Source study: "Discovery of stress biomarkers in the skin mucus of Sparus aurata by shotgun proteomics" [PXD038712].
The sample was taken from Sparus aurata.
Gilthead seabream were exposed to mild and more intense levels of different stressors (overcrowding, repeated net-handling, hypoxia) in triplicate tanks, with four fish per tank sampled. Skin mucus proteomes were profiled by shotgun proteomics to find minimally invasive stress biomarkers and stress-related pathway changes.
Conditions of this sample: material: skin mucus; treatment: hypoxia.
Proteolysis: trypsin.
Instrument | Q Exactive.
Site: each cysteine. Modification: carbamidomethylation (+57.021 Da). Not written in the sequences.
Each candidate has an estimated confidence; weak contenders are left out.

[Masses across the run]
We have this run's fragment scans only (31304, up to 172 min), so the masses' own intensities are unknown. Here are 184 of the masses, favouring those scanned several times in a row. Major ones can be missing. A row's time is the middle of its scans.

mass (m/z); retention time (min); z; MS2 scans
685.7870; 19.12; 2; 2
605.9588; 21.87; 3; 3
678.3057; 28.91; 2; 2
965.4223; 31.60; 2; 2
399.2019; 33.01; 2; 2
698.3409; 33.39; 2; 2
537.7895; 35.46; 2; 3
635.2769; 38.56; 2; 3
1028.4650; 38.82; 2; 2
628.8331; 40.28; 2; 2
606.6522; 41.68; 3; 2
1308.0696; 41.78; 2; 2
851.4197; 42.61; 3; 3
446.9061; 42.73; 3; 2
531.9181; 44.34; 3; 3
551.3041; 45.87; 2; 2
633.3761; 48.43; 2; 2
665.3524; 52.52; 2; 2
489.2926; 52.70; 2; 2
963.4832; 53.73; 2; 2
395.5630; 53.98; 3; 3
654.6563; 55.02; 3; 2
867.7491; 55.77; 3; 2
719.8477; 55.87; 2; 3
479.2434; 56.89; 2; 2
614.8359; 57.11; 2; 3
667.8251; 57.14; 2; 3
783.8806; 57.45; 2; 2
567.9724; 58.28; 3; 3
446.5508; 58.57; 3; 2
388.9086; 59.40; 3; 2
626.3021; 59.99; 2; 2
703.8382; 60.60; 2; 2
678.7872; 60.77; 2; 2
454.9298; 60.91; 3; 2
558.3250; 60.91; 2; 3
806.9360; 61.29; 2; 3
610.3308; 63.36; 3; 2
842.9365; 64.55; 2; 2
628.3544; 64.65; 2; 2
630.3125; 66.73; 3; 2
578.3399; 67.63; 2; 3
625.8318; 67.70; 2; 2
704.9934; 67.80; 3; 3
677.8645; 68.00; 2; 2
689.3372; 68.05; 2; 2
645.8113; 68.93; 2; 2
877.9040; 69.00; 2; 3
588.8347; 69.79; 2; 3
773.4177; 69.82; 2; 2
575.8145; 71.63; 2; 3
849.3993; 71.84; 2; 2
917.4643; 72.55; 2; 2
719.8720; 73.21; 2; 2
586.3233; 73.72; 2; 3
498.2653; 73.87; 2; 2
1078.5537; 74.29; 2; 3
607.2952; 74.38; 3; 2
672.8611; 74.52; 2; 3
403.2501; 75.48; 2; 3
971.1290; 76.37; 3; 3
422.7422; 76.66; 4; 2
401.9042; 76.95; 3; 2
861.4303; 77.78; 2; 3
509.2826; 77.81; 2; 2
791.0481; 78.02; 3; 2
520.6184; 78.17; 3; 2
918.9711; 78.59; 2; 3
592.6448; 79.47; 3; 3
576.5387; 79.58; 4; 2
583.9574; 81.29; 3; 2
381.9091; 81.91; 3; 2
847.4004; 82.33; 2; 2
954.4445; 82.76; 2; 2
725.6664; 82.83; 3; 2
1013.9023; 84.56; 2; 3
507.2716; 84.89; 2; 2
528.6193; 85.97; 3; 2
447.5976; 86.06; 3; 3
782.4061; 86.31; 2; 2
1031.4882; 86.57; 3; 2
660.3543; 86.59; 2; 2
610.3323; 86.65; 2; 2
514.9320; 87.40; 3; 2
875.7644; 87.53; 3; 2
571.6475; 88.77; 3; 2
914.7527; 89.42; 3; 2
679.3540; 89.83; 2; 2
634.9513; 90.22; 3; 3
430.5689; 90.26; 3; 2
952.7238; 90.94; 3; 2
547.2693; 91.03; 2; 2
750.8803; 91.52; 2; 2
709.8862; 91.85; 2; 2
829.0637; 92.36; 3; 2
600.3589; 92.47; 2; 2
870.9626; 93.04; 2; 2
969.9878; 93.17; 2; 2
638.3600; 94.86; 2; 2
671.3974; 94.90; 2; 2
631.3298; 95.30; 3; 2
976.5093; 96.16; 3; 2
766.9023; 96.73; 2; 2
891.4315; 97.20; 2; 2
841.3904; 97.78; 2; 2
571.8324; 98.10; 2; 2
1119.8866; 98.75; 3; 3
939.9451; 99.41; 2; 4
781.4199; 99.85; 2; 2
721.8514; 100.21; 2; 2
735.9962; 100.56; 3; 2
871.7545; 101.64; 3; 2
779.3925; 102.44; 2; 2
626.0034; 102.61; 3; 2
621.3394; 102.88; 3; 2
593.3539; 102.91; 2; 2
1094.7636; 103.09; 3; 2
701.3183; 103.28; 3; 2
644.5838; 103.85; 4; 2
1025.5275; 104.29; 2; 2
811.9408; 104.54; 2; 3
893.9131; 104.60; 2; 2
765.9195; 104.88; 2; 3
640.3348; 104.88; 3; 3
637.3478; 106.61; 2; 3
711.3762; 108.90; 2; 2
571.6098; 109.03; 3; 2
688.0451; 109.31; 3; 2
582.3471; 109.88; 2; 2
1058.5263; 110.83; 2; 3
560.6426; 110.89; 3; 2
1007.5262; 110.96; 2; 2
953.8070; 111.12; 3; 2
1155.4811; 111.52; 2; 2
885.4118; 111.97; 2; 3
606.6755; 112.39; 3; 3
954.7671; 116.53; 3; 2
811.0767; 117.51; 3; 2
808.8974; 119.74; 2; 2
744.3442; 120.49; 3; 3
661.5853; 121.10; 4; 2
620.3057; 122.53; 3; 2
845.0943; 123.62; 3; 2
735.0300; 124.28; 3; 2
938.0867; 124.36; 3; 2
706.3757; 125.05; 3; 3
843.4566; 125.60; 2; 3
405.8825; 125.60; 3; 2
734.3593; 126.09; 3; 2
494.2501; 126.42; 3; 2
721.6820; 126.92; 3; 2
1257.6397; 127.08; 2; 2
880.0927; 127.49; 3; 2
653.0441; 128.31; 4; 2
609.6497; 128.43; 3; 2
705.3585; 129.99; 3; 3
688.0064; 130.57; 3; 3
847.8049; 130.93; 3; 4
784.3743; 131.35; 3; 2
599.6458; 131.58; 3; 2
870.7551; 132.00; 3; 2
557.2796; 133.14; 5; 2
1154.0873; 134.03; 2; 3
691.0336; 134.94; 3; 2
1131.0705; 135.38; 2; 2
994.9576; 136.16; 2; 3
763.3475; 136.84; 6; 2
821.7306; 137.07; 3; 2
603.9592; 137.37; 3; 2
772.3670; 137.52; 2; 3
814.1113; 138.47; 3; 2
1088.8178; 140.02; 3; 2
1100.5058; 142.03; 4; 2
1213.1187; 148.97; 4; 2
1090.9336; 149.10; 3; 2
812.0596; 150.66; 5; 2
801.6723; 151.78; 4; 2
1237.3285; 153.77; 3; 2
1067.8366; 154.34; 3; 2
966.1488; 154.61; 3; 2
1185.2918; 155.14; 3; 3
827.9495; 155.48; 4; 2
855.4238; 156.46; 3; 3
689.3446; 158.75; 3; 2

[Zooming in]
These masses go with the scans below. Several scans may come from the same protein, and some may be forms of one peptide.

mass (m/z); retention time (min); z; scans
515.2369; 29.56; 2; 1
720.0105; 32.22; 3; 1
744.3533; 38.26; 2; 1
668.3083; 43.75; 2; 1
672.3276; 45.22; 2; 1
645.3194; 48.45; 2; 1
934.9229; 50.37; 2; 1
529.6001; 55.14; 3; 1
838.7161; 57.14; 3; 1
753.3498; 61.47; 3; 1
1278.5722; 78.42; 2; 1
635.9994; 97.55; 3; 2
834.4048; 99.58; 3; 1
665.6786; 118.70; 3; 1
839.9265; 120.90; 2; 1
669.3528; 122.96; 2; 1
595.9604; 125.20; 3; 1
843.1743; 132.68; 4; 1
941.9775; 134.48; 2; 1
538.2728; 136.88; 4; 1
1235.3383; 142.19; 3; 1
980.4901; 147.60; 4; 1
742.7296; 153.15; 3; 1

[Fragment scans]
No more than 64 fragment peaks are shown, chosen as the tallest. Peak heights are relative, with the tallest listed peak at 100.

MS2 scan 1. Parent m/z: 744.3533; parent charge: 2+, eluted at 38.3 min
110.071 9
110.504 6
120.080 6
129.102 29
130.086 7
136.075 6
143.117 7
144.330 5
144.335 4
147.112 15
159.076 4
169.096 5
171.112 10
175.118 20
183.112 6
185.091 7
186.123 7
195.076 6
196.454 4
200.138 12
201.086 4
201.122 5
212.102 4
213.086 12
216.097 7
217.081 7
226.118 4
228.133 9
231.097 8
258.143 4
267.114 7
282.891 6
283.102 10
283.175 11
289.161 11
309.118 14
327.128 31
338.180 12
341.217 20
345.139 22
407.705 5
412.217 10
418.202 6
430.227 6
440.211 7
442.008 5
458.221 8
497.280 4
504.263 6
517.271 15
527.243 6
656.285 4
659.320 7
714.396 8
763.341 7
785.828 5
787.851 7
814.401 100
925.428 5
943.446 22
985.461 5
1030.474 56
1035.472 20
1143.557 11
Peptide call: ETNLSEPAEVENR - high
Protein: DNA-directed RNA polymerase III subunit RPC6 (POLR3F, A0A671UFJ1)
Fragment matches: 814.401 (y7), 1030.474 (y9), 327.128 (b3-H2O), 943.446 (y8), 345.139 (b3), 175.118 (y1), 517.271 (y4), 200.138 (internal NL-CO), 213.086 (b2-H2O), 1143.557 (y10), 289.161 (y2), 228.133 (internal NL), 458.221 (b4), 231.097 (b2), 216.097 (internal TN), 217.081 (internal SE), 440.211 (b4-H2O), 418.202 (y3), 527.243 (b5-H2O), 430.227 (a4), 183.112 (internal LS-H2O), 407.705 (y7^2+), 925.428 (y8-H2O), 201.122 (internal LS), 169.096 (internal PA), 656.285 (b6-H2O), 201.086 (internal AE)

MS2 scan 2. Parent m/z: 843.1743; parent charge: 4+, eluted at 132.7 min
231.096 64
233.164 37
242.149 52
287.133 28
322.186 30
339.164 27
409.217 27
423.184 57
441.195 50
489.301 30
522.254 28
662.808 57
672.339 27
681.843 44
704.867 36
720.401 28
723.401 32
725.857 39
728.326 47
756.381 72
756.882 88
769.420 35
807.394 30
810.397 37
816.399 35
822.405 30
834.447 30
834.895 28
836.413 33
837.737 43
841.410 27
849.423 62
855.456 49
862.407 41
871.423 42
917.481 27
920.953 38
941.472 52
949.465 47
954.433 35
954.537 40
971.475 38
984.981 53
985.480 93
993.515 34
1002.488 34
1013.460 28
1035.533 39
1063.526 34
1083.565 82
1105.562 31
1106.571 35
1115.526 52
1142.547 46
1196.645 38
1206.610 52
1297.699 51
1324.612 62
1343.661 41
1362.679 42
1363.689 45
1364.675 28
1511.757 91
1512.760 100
Peptide call: IAHSPLTICFPEYTGPNKYEEAQAYIQTK - fairly high
Protein: Guanine nucleotide-binding protein G(i) subunit alpha-2 (GNAI2, A0A671VXJ6)
Fragment matches: 1115.526 (y19^2+), 920.953 (y16^2+), 1002.488 (y17^2+), 993.515 (b9), 723.401 (y6), 322.186 (b3), 489.301 (y4), 720.401 (b7), 409.217 (b4)

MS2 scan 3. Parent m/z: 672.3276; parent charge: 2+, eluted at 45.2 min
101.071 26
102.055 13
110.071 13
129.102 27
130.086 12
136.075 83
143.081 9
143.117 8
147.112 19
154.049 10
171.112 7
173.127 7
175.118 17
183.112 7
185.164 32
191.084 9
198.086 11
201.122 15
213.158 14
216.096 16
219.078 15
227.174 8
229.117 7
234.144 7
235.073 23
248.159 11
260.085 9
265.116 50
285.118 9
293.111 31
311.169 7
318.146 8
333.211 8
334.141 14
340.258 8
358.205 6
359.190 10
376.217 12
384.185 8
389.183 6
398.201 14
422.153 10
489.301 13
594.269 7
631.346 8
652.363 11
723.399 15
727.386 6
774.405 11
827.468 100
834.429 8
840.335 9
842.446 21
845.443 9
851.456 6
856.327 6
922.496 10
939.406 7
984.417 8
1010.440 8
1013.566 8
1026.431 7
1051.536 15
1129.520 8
Peptide call: YEEAQAYIQTK - high
Protein: Guanine nucleotide-binding protein G(i) subunit alpha-2 (GNAI2, A0A671VXJ6)
Fragment matches: 136.075 (Y immonium), 265.116 (a2), 293.111 (b2), 129.102 (y1-H2O), 101.071 (Q immonium), 147.112 (y1), 723.399 (y6), 1051.536 (y9), 489.301 (y4), 102.055 (E immonium), 376.217 (y3), 130.086 (y1-NH3), 248.159 (y2), 652.363 (y5), 422.153 (b3), 359.190 (y3-NH3), 922.496 (y8), 834.429 (y7-NH3), 851.456 (y7), 358.205 (y3-H2O)
Further peaks fit a co-eluting peptide: SM(ox)VAVMDSDSTGK, charge 2, m/z 672.29; its peaks: 235.073 (b2), 334.141 (b3), 594.269 (y6), 840.335 (y8), 939.406 (y9), 1010.440 (y10)

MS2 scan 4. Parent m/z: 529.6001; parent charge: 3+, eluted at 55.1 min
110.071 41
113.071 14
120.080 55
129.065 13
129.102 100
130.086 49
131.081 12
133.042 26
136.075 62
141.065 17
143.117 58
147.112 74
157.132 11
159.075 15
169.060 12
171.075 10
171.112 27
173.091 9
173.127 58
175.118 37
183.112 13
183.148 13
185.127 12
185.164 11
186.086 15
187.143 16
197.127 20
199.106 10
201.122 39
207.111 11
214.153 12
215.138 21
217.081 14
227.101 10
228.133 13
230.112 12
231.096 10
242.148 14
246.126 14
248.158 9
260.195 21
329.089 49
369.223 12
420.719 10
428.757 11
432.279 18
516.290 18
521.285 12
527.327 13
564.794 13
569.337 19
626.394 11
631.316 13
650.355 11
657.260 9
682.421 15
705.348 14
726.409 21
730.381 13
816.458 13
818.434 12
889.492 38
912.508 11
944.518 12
Peptide call: QGCLTDTELHTALK - high
Protein: N-lysine methyltransferase SETD6 (SETD6, A0A671VJ88)
Fragment matches: 129.102 (y1-H2O), 147.112 (y1), 130.086 (y1-NH3), 329.089 (b3-NH3), 110.071 (H immonium), 133.042 (C(cam) immonium), 260.195 (y2), 569.337 (y5), 432.279 (y4), 682.421 (y6), 186.086 (b2), 564.794 (y10^2+), 169.060 (b2-NH3), 912.508 (y8), 657.260 (b6-H2O)

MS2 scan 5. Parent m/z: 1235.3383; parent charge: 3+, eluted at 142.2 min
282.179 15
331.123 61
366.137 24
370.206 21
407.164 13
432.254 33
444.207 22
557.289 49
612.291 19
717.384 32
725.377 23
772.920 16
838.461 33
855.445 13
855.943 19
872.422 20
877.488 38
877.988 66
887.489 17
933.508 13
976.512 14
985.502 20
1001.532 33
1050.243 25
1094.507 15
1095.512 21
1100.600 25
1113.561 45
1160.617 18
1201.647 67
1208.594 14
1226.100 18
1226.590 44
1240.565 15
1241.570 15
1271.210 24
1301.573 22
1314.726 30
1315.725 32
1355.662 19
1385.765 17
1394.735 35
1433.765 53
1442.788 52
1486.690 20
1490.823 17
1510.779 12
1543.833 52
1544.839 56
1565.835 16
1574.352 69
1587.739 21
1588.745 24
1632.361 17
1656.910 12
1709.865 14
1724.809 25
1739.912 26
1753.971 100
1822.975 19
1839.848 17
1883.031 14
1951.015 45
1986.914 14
Peptide call: ILSQDPALPNDRLFEIQPITGAITVNAVGLDREK - high
Protein: Cadherin-1 (CDH1, A0A0E3DBY0)
Fragment matches: 1753.971 (y17), 1574.352 (y29^2+), 1201.647 (y11), 877.988 (y17^2+ isotope), 331.123 (internal SQD), 1544.839 (y15 isotope), 1433.765 (b13), 1543.833 (y15), 1442.788 (y14), 557.289 (b5), 1951.015 (b17), 877.488 (y17^2+), 838.461 (b8), 1001.532 (y9), 432.254 (y3), 717.384 (y6), 1315.725 (y12 isotope), 1314.726 (y12), 1100.600 (y10), 725.377 (b7), 444.207 (internal LSQD), 855.943 (b15^2+ isotope), 1385.765 (y13), 887.489 (y8), 1565.835 (y29-NH3^2+), 282.179 (internal PAL), 1709.865 (b15), 855.445 (b15^2+), 1656.910 (y16)

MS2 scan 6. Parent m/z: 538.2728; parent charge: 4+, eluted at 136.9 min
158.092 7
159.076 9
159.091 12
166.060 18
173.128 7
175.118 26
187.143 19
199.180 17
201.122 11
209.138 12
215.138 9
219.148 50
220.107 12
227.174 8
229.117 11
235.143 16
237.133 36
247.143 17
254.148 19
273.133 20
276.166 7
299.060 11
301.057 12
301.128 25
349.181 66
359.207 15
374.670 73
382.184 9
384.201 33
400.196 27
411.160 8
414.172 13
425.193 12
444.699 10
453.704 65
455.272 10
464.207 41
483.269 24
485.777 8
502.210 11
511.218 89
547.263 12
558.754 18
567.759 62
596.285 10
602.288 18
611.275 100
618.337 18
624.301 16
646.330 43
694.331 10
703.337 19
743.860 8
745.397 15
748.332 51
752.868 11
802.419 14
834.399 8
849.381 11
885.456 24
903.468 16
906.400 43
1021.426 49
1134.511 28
Peptide call: VFVHYVGTLLDGTHFDSSR - high
Protein: peptidylprolyl isomerase (FKBP4, A0A671VQE1)
Fragment matches: 611.275 (y5), 511.218 (y9^2+), 374.670 (y6^2+), 349.181 (y3), 453.704 (y8^2+), 567.759 (y10^2+), 748.332 (y6), 219.148 (a2), 1021.426 (y9), 906.400 (y8), 646.330 (b5), 464.207 (y4), 237.133 (internal VH), 384.201 (internal FVH), 1134.511 (y10), 400.196 (internal VHY), 175.118 (y1), 301.128 (internal HY), 885.456 (b8-H2O), 483.269 (b4), 273.133 (internal HY-CO), 187.143 (internal TL-CO), 703.337 (y13^2+), 602.288 (y16^3+), 558.754 (y10-H2O^2+), 618.337 (a5), 247.143 (b2), 199.180 (internal LL-CO), 624.301 (y11^2+), 903.468 (b8), 745.397 (b6), 802.419 (b7), 547.263 (internal FVHY), 425.193 (y7^2+), 209.138 (internal VH-CO), 229.117 (internal LD), 849.381 (y7), 201.122 (internal LD-CO), 752.868 (y14^2+), 502.210 (y9-H2O^2+), 455.272 (a4), 444.699 (y8-H2O^2+), 694.331 (y13-H2O^2+), 159.076 (internal GT), 215.138 (internal TL), 743.860 (y14-H2O^2+), 227.174 (internal LL), 411.160 (internal DGTH), 834.399 (y15^2+), 158.092 (y1-NH3)

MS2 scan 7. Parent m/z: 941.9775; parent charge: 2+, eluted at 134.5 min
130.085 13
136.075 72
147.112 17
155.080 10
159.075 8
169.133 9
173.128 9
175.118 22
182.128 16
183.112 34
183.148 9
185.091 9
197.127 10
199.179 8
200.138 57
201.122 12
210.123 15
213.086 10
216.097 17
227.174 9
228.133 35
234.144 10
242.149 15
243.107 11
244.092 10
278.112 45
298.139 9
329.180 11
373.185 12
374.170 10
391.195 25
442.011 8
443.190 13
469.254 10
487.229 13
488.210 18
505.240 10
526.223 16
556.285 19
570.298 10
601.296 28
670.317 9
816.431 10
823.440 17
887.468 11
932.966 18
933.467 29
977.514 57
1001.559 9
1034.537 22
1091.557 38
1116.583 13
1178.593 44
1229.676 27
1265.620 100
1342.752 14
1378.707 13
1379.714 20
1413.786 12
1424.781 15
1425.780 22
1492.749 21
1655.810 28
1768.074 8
Peptide call: QVYNLSSGGPGPGLSFFR - high
Protein: Diacylglycerol kinase (DGKA, A0A671VPM9)
Fragment matches: 1265.620 (y13), 136.075 (Y immonium), 200.138 (a2), 977.514 (y9), 278.112 (internal YN), 1178.593 (y12), 1091.557 (y11), 228.133 (b2), 183.112 (internal LS-H2O), 933.467 (precursor-H2O^2+ isotope), 1655.810 (y16), 601.296 (b5-NH3), 391.195 (b3), 1034.537 (y10), 175.118 (y1), 1492.749 (y15), 1379.714 (y14 isotope), 556.285 (y4), 932.966 (precursor-H2O^2+), 488.210 (b4-NH3), 823.440 (y7), 210.123 (b2-H2O), 1378.707 (y14), 487.229 (b4-H2O), 201.122 (internal LS), 373.185 (b3-H2O), 505.240 (b4), 469.254 (y3), 374.170 (b3-NH3), 155.080 (internal GP), 173.128 (internal LS-CO)

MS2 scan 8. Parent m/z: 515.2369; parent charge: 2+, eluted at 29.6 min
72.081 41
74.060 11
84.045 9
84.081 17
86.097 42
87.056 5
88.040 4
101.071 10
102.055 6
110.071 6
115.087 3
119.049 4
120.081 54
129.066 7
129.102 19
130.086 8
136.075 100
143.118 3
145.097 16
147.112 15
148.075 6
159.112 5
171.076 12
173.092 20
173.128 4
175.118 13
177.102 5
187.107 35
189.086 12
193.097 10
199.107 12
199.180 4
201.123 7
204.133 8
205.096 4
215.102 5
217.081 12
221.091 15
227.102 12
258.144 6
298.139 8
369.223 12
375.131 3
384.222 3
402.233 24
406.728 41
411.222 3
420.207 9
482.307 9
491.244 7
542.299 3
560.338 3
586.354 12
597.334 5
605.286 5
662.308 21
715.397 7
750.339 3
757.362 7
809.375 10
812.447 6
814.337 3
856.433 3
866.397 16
Peptide call: YGFGNAGSEK - high
Protein: peptidylprolyl isomerase (FKBP4, A0A671VQE1)
Fragment matches: 136.075 (Y immonium), 120.081 (F immonium), 662.308 (y7), 129.102 (y1-H2O), 84.081 (K-NH3 immonium), 866.397 (y9), 147.112 (y1), 221.091 (b2), 193.097 (a2), 809.375 (y8), 84.045 (E-H2O immonium), 420.207 (y4), 130.086 (y1-NH3), 491.244 (y5), 102.055 (E immonium), 258.144 (y2-H2O), 605.286 (y6), 87.056 (N immonium)

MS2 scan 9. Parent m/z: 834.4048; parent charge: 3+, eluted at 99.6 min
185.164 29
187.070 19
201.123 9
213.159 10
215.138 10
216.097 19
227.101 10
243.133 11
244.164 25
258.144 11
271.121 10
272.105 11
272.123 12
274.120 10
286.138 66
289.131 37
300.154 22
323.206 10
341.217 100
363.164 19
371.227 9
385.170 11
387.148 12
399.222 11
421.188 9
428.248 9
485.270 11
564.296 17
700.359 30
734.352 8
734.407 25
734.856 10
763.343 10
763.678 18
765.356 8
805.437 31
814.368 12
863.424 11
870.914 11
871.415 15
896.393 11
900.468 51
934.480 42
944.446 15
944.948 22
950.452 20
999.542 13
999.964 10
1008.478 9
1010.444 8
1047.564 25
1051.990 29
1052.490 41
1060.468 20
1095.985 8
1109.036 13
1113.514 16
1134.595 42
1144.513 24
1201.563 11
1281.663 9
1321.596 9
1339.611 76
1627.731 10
Peptide call: VGELSQFICKPEYSYGSAGSPPK - high
Protein: peptidylprolyl isomerase (FKBP4, A0A671VQE1)
Fragment matches: 341.217 (y3), 1339.611 (y13), 286.138 (b3), 1052.490 (y19^2+ isotope), 289.131 (internal CK), 700.359 (y8), 1051.990 (y19^2+), 244.164 (y2), 300.154 (internal GEL), 944.948 (y17^2+ isotope), 950.452 (y10), 187.070 (internal GE), 216.097 (internal SQ), 363.164 (internal SQF), 1113.514 (y11), 944.446 (y17^2+), 871.415 (y16^2+ isotope), 814.368 (y15^2+), 863.424 (y9), 399.222 (b4), 258.144 (a3), 1201.563 (y22^2+), 485.270 (y5), 243.133 (internal EL), 870.914 (y16^2+), 215.138 (internal EL-CO), 274.120 (internal IC), 1627.731 (y15), 227.101 (internal PE), 734.856 (y14^2+ isotope), 999.964 (b18-H2O^2+), 323.206 (y3-H2O), 1008.478 (y18^2+), 371.227 (a4), 201.123 (internal LS), 428.248 (y4), 1321.596 (y13-H2O), 421.188 (internal FIC), 734.352 (y14^2+)
Further peaks fit a co-eluting peptide: VGDDFSLEAGLSASTAK, charge 2, m/z 834.41; its peaks: 272.123 (b3), 387.148 (b4), 564.296 (y6), 805.437 (y9), 934.480 (y10), 1047.564 (y11), 1134.595 (y12), 1281.663 (y13)

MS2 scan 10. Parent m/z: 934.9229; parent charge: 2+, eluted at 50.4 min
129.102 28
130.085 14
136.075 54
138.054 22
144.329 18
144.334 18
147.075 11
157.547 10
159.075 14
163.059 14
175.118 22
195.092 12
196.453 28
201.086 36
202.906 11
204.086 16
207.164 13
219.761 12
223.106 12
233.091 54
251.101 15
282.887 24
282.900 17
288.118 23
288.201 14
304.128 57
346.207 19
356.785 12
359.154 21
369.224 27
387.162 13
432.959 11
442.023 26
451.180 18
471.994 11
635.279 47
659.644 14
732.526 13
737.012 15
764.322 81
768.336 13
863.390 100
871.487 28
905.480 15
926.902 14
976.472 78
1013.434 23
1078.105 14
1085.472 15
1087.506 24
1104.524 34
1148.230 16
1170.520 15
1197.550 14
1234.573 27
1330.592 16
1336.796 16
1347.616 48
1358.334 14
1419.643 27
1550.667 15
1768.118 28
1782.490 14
Peptide call: YSAEANEQLVECEQAK - high
Protein: ERO1-like protein alpha (ERO1A, A0A671VV98)
Fragment matches: 863.390 (y7), 764.322 (y6), 976.472 (y8), 304.128 (b3-H2O), 233.091 (b2-H2O), 136.075 (Y immonium), 1347.616 (y11), 635.279 (y5), 201.086 (internal AE), 1104.524 (y9), 129.102 (y1-H2O), 1087.506 (b10-H2O), 288.118 (internal SAE), 359.154 (internal SAEA), 346.207 (y3), 451.180 (b4), 1330.592 (y11-NH3), 251.101 (b2), 130.085 (y1-NH3), 159.075 (internal SA), 223.106 (a2)

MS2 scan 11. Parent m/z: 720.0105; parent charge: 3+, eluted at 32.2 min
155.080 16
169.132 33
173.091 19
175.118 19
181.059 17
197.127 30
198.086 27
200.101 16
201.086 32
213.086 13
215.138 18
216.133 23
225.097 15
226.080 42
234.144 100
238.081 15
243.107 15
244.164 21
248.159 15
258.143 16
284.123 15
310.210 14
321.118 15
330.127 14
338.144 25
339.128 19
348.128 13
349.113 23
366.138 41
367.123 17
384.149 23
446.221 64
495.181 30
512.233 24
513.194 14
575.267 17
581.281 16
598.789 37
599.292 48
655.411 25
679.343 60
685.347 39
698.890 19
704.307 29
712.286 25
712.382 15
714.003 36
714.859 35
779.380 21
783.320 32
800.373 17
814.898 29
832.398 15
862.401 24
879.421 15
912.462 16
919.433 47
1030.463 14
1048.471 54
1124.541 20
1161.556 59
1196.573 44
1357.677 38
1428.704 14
Peptide call: QNGTEAEAPVIESKEEPDSK - high
Protein: Tripartite motif containing 16 (trim16, A0A671XPR1)
Fragment matches: 234.144 (y2), 446.221 (y4), 679.343 (y12^2+), 1161.556 (y10), 1048.471 (y9), 919.433 (y8), 226.080 (b2-NH3), 1357.677 (y12), 714.003 (precursor-H2O^3+), 714.859 (y13^2+), 169.132 (internal PV-CO), 201.086 (internal EA), 783.320 (b8-H2O), 197.127 (internal PV), 814.898 (y15^2+), 704.307 (y6), 712.286 (b7-H2O), 384.149 (b4-NH3), 216.133 (y2-H2O), 779.380 (y14^2+), 173.091 (internal EA-CO), 575.267 (y5), 581.281 (y10^2+), 258.143 (internal KE), 879.421 (y16^2+), 243.107 (b2), 832.398 (y7), 225.097 (b2-H2O), 330.127 (internal EAE), 1428.704 (y13), 513.194 (b5-NH3), 310.210 (internal PVI), 1030.463 (y9-H2O), 213.086 (internal PD)

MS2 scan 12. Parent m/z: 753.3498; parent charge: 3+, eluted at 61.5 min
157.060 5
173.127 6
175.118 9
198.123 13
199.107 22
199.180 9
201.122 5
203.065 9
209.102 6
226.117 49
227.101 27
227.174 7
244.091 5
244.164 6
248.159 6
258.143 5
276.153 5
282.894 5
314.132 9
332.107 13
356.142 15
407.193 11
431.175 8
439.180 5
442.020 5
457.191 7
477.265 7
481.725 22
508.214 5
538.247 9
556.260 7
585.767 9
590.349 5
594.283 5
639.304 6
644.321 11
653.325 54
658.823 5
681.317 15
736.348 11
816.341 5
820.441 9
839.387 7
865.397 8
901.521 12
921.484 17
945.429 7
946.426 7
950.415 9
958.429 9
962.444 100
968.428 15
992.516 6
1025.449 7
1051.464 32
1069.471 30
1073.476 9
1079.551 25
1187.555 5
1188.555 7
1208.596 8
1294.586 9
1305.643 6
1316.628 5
Peptide call: unassigned

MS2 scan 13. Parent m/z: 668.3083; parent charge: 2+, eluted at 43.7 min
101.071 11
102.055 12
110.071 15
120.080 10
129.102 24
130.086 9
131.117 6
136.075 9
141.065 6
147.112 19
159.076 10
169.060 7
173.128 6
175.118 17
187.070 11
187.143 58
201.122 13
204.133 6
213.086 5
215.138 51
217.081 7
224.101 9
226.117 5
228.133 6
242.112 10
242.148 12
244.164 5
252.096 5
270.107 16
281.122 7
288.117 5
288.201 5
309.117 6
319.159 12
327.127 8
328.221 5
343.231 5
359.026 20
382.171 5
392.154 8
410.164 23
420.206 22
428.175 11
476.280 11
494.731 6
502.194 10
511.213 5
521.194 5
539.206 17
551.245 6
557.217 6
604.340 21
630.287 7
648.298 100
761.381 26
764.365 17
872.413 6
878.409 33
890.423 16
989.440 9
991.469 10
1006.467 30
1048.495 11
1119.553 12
Peptide call: EGTGTELPMTGDK - high
Protein: peptidylprolyl isomerase (FKBP4, A0A671VQE1)
Fragment matches: 648.298 (y6), 761.381 (y7), 129.102 (y1-H2O), 420.206 (y4), 147.112 (y1), 270.107 (b3-H2O), 890.423 (y8), 102.055 (a1), 319.159 (y3), 1048.495 (y10), 187.070 (b2), 428.175 (b5-H2O), 159.076 (a2), 502.194 (internal PMTGD), 991.469 (y9), 130.086 (y1-NH3), 327.127 (b4-H2O), 169.060 (b2-H2O), 630.287 (y6-H2O), 551.245 (y5), 872.413 (y8-H2O), 557.217 (b6-H2O), 288.117 (b3)

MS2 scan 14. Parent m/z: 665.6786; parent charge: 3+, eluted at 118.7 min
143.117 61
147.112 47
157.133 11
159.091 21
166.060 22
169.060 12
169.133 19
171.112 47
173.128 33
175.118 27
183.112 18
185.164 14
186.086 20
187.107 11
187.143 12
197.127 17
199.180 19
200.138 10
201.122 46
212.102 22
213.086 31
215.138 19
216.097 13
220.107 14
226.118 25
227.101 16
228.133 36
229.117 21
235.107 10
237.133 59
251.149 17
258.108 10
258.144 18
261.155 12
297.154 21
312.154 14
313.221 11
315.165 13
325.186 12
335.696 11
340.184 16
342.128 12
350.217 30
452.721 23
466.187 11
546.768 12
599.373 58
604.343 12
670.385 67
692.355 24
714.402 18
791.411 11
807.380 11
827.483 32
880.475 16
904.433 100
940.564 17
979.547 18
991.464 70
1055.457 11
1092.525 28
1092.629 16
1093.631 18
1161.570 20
Peptide call: GQATQEEPDVIIDPEILK - fairly high
Protein: Diacylglycerol kinase (DGKA, A0A671VPM9)
Fragment matches: 599.373 (y5), 147.112 (y1), 827.483 (y7), 186.086 (b2), 714.402 (y6), 940.564 (y8), 187.143 (y3^2+), 169.060 (b2-NH3), 1055.457 (b10)

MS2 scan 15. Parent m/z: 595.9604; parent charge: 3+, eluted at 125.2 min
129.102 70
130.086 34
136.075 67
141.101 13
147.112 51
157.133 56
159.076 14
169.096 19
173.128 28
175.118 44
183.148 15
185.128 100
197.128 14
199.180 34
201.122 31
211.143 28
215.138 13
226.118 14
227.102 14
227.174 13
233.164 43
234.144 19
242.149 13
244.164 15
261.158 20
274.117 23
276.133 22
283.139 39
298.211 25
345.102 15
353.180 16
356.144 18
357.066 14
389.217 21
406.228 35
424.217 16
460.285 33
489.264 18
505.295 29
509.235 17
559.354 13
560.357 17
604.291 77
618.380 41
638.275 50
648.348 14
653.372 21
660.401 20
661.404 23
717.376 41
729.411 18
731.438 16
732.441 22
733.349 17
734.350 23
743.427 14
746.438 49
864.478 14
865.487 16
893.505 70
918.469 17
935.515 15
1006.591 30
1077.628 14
Peptide call: PANPEEIGNFIDDNLK - high
Protein: Cadherin-1 (CDH1, A0A0E3DBY0)
Fragment matches: 604.291 (y5), 129.102 (y1-H2O), 147.112 (y1), 638.275 (b6), 717.376 (y6), 283.139 (b3), 130.086 (y1-NH3), 169.096 (b2), 356.144 (internal PEE), 489.264 (y4), 509.235 (b5), 733.349 (b7-H2O), 345.102 (internal DDN), 141.101 (a2)

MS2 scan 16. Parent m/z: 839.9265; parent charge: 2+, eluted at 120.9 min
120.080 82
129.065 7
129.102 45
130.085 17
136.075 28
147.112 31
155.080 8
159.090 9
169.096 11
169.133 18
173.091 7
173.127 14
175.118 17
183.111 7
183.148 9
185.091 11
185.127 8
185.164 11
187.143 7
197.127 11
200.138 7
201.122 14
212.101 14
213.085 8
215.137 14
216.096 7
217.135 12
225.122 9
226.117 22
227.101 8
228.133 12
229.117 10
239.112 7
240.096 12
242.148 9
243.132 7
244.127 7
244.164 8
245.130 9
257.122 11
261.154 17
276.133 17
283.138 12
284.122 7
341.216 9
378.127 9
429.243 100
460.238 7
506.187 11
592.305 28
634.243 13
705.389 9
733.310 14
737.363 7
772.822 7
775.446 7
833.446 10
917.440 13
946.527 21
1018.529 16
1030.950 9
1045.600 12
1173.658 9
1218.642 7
Peptide call: DDFQQVIQLYPANK - high
Protein: peptidylprolyl isomerase (FKBP4, A0A671VQE1)
Fragment matches: 429.243 (y4), 120.080 (F immonium), 129.102 (y1-H2O), 147.112 (y1), 136.075 (Y immonium), 592.305 (y5), 946.527 (y8), 130.085 (y1-NH3), 276.133 (internal FQ), 261.154 (y2), 733.310 (b6), 634.243 (b5), 1045.600 (y9), 283.138 (internal PAN), 228.133 (internal QV), 169.096 (internal PA), 257.122 (internal QQ), 506.187 (b4), 833.446 (y7), 378.127 (b3), 705.389 (y6), 341.216 (internal QVI), 1173.658 (y10), 242.148 (internal IQ), 200.138 (internal QV-CO), 244.127 (y2-NH3)

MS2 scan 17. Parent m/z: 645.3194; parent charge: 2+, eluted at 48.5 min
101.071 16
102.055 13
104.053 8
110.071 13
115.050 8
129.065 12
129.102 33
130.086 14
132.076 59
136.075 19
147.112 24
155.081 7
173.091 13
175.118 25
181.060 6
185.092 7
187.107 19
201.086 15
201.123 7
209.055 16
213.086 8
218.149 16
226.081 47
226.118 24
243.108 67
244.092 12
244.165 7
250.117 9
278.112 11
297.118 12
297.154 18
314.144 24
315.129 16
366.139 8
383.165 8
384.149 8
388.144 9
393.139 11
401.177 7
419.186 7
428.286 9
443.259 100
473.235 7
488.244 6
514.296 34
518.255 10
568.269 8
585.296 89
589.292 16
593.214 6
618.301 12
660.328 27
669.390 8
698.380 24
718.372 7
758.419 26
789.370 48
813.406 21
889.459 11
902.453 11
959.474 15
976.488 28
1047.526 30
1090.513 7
Peptide call: NQASMLMAPQAK - high
Protein: Diacylglycerol kinase (DGKA, A0A671VPM9)
Fragment matches: 443.259 (y4), 243.108 (b2), 226.081 (b2-NH3), 514.296 (y5), 129.102 (y1-H2O), 1047.526 (y10), 976.488 (y9), 758.419 (y7), 314.144 (b3), 147.112 (y1), 297.154 (internal APQ), 218.149 (y2), 101.071 (Q immonium), 130.086 (y1-NH3), 297.118 (b3-NH3), 889.459 (y8), 383.165 (b4-H2O), 104.053 (M immonium), 384.149 (b4-NH3), 401.177 (b4), 201.123 (y2-NH3)
Further peaks fit a co-eluting peptide: AENYDIPPTDR, charge 2, m/z 645.80; its peaks: 175.118 (y1), 201.086 (b2), 315.129 (b3), 488.244 (y4), 585.296 (y5), 593.214 (b5), 698.380 (y6), 813.406 (y7), 1090.513 (y9)

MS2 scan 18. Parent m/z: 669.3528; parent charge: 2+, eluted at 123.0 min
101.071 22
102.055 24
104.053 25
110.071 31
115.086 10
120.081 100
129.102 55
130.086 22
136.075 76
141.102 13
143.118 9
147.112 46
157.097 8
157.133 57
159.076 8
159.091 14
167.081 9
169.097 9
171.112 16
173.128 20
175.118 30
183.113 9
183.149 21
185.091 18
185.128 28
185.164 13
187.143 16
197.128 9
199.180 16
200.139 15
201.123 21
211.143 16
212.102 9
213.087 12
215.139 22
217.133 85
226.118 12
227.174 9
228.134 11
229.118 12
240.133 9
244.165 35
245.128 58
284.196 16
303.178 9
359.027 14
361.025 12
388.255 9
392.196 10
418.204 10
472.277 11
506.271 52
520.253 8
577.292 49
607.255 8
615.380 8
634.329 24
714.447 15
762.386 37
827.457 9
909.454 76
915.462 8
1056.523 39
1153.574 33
Peptide call: ALPFFQQPSFR - high
Protein: ERO1-like protein alpha (ERO1A, A0A671VV98)
Fragment matches: 120.081 (F immonium), 909.454 (y7), 157.133 (a2), 506.271 (y4), 577.292 (y9^2+), 1056.523 (y8), 762.386 (y6), 1153.574 (y9), 175.118 (y1), 185.128 (b2), 634.329 (y5), 101.071 (Q immonium), 392.196 (y3-NH3), 520.253 (y8-NH3^2+)

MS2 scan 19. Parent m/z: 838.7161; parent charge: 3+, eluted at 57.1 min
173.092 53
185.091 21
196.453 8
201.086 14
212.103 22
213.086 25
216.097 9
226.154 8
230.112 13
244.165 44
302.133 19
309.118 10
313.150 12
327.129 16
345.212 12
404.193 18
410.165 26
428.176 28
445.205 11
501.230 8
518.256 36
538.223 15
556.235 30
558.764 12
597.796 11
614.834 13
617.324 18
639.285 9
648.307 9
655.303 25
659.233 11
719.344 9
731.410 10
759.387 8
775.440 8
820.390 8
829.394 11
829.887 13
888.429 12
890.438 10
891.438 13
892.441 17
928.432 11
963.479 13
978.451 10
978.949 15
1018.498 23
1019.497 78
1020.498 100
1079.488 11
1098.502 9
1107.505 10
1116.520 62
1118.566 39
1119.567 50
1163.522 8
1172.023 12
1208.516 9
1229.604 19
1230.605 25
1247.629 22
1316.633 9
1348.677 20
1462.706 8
Peptide call: TAEEQTSEGQHSIPMEGEDITPK - fairly high
Protein: peptidylprolyl isomerase (FKBP4, A0A671VQE1)
Fragment matches: 1116.520 (y10), 173.092 (b2), 244.165 (y2), 1230.605 (y11 isotope), 1229.604 (y11), 302.133 (b3), 978.949 (y18^2+ isotope), 345.212 (y3), 888.429 (y8), 558.764 (y10^2+), 659.233 (internal PMEGED), 978.451 (y18^2+), 1098.502 (y10-H2O), 1316.633 (y12), 759.387 (y7), 501.230 (y9-H2O^2+), 226.154 (y2-H2O)

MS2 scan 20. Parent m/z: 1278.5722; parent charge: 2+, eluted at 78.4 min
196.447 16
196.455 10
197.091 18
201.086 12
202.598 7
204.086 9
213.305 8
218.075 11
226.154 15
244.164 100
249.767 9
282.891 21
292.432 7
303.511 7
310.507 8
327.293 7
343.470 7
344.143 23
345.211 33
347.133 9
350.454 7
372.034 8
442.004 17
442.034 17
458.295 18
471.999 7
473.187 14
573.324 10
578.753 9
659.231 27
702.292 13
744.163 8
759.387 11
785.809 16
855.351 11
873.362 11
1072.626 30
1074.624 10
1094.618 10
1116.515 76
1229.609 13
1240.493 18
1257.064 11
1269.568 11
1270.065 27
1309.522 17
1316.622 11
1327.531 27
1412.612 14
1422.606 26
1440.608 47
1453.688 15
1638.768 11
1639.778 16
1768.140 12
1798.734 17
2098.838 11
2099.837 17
Relative to scan 19, the neutral mass is about 42.00 Da heavier. The peaks in common include that scan's y2, y3, y7, y10, y11 and y12. Shifted by that mass: that scan's b3 to 344.143.
Peptide call: (ac)-TAEEQTSEGQHSIPMEGEDITPK - high
Protein: peptidylprolyl isomerase (FKBP4, A0A671VQE1)
Fragment matches: 244.164 (y2), 1116.515 (y10), 1440.608 (b13), 345.211 (y3), 1327.531 (b12), 659.231 (internal PMEGED), 1270.065 (precursor-NH3^2+), 1422.606 (b13-H2O), 344.143 (b3), 1240.493 (b11), 197.091 (b2-H2O), 458.295 (y4), 2099.837 (b19 isotope), 1309.522 (b12-H2O), 1639.778 (y15 isotope), 226.154 (y2-H2O), 1453.688 (y13), 473.187 (b4), 1412.612 (a13), 1229.609 (y11), 702.292 (b6), 201.086 (internal AE), 1316.622 (y12), 1638.768 (y15), 2098.838 (b19), 1269.568 (precursor-H2O^2+), 759.387 (y7), 573.324 (y5)

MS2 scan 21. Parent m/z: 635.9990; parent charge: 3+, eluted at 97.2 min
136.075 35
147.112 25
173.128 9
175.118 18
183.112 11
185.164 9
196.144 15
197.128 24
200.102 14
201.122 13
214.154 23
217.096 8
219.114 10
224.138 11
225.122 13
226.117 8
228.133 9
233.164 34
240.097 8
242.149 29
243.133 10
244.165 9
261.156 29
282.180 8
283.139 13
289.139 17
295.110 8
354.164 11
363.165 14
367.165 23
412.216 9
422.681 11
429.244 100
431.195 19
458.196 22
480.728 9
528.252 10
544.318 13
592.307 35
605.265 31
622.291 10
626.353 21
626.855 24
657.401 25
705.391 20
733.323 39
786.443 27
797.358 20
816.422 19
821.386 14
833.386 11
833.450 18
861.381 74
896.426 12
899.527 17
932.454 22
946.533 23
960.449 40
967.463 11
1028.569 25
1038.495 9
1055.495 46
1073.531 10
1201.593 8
Against scan 16, this peptide measures about 227.14 Da heavier. Recurring here: that scan's y1, y2, y4, y5, y6, y7 and y8. Moved by the same mass: scan 16's b3 to 605.265 (b5 here), b4 to 733.323 (b6 here), b5 to 861.381 (b7 here), b6 to 960.449 (b8 here).
Peptide call: ARDDFQQVIQLYPANK - high
Protein: peptidylprolyl isomerase (FKBP4, A0A671VQE1)
Fragment matches: 429.244 (y4), 861.381 (b7), 960.449 (b8), 733.323 (b6), 592.307 (y5), 136.075 (Y immonium), 605.265 (b5), 242.149 (internal IQ), 261.156 (y2), 147.112 (y1), 1028.569 (y9-NH3), 946.533 (y8), 367.165 (b6^2+), 214.154 (internal IQ-CO), 932.454 (a8), 458.196 (b4), 705.391 (y6), 431.195 (b7^2+), 816.422 (y7-NH3), 833.450 (y7), 283.139 (internal PAN), 833.386 (a7), 422.681 (b7-NH3^2+), 1073.531 (b9), 480.728 (b8^2+), 228.133 (internal QV), 412.216 (y4-NH3), 1201.593 (b10)

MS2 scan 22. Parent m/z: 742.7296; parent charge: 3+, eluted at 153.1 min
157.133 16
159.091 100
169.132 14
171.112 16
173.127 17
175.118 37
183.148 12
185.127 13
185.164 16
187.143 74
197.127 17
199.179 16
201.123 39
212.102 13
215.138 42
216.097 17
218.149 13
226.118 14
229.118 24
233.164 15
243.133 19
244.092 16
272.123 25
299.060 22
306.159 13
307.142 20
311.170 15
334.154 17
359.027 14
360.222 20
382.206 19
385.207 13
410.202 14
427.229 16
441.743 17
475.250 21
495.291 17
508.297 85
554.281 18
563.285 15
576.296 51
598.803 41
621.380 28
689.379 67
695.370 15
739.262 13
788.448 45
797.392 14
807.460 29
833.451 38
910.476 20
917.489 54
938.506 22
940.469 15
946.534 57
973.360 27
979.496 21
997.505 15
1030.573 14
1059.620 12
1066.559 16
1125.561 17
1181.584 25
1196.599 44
Peptide call: AAELFHQLSQALEVLTDAAAK - high
Protein: DnaJ homolog subfamily C member 17 (DNAJC17, A0A671XEH5)
Fragment matches: 689.379 (y7), 917.489 (y9), 576.296 (y6), 788.448 (y8), 1196.599 (b11), 598.803 (b11^2+), 201.123 (y2-NH3), 272.123 (b3), 475.250 (y5), 979.496 (b9-H2O), 910.476 (b8), 360.222 (y4), 554.281 (b10-H2O^2+), 1125.561 (b10), 563.285 (b10^2+), 997.505 (b9), 695.370 (y19^3+), 797.392 (b7), 1030.573 (y10), 385.207 (b4), 218.149 (y2)

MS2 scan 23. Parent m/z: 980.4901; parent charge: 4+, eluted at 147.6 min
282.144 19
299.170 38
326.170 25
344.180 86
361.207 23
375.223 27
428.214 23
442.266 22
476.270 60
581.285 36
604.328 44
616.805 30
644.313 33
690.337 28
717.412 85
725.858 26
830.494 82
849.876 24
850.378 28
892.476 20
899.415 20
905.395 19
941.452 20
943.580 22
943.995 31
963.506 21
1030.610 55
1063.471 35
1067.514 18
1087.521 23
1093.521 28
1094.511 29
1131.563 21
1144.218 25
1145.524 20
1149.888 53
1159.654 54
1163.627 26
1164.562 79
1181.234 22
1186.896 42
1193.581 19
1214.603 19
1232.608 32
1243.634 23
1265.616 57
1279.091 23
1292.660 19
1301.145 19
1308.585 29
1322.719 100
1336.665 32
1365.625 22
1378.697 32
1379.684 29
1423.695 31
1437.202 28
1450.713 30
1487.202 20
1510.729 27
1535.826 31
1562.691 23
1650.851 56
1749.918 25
Peptide call: TELQGLEQFSDADHSNFIHVDNVYESILLQTLDK - fairly high
Protein: Niban apoptosis regulator 1a (niban1a, A0A671URX7)
Fragment matches: 1322.719 (y11), 344.180 (b3), 717.412 (y6), 830.494 (y7), 476.270 (y4), 1650.851 (y14), 1030.610 (y9), 1159.654 (y10), 1149.888 (y30^3+), 604.328 (y5), 299.170 (internal LQG), 943.995 (y16^2+), 1535.826 (y13), 1437.202 (y25^2+), 375.223 (y3), 1510.729 (y26^2+), 1749.918 (y15), 326.170 (b3-H2O), 428.214 (internal ELQG), 943.580 (y8)

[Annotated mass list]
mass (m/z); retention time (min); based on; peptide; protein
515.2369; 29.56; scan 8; YGFGNAGSEK; FKBP4
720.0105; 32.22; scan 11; QNGTEAEAPVIESKEEPDSK; trim16
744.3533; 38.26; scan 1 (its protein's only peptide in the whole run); ETNLSEPAEVENR; POLR3F (rests on one peptide)
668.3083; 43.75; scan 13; EGTGTELPMTGDK; FKBP4
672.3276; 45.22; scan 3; YEEAQAYIQTK; GNAI2
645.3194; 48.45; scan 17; NQASMLMAPQAK; DGKA
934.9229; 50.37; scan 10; YSAEANEQLVECEQAK; ERO1A
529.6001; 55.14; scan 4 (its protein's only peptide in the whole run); QGCLTDTELHTALK; SETD6 (rests on one peptide)
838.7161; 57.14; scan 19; TAEEQTSEGQHSIPMEGEDITPK; FKBP4
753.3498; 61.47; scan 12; unlabelled; -
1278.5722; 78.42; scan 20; (ac)-TAEEQTSEGQHSIPMEGEDITPK; FKBP4
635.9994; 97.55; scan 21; ARDDFQQVIQLYPANK; FKBP4
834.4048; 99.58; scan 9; VGELSQFICKPEYSYGSAGSPPK; FKBP4
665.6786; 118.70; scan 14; GQATQEEPDVIIDPEILK; DGKA
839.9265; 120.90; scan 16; DDFQQVIQLYPANK; FKBP4
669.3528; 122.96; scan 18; ALPFFQQPSFR; ERO1A
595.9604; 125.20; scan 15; PANPEEIGNFIDDNLK; CDH1
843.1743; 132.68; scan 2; IAHSPLTICFPEYTGPNKYEEAQAYIQTK; GNAI2
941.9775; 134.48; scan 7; QVYNLSSGGPGPGLSFFR; DGKA
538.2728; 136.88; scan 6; VFVHYVGTLLDGTHFDSSR; FKBP4
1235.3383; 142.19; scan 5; ILSQDPALPNDRLFEIQPITGAITVNAVGLDREK; CDH1
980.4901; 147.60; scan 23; TELQGLEQFSDADHSNFIHVDNVYESILLQTLDK; niban1a
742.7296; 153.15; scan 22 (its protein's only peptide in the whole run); AAELFHQLSQALEVLTDAAAK; DNAJC17 (rests on one peptide)

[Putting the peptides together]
- Scans 2 and 3: 2 peptides of Guanine nucleotide-binding protein G(i) subunit alpha-2 (GNAI2, A0A671VXJ6). These scans cover residues 279-307 of its 355 residues.
- Scans 5 and 15: 2 peptides of Cadherin-1 (CDH1, A0A0E3DBY0). These scans cover residues 327-360 and 820-835 of its 902 residues.
- Scans 6, 8, 9, 13, 16, 19, 20 and 21: 7 peptides of peptidylprolyl isomerase (FKBP4, A0A671VQE1). These scans cover residues 6-28, 40-71, 99-121, 225-234 and 372-387 of its 455 residues.
- Scans 7, 14 and 17: 3 peptides of Diacylglycerol kinase (DGKA, A0A671VPM9). These scans cover residues 403-420, 601-618 and 689-700 of its 706 residues.
- Scans 10 and 18: 2 peptides of ERO1-like protein alpha (ERO1A, A0A671VV98). These scans cover residues 108-123 and 307-317 of its 458 residues.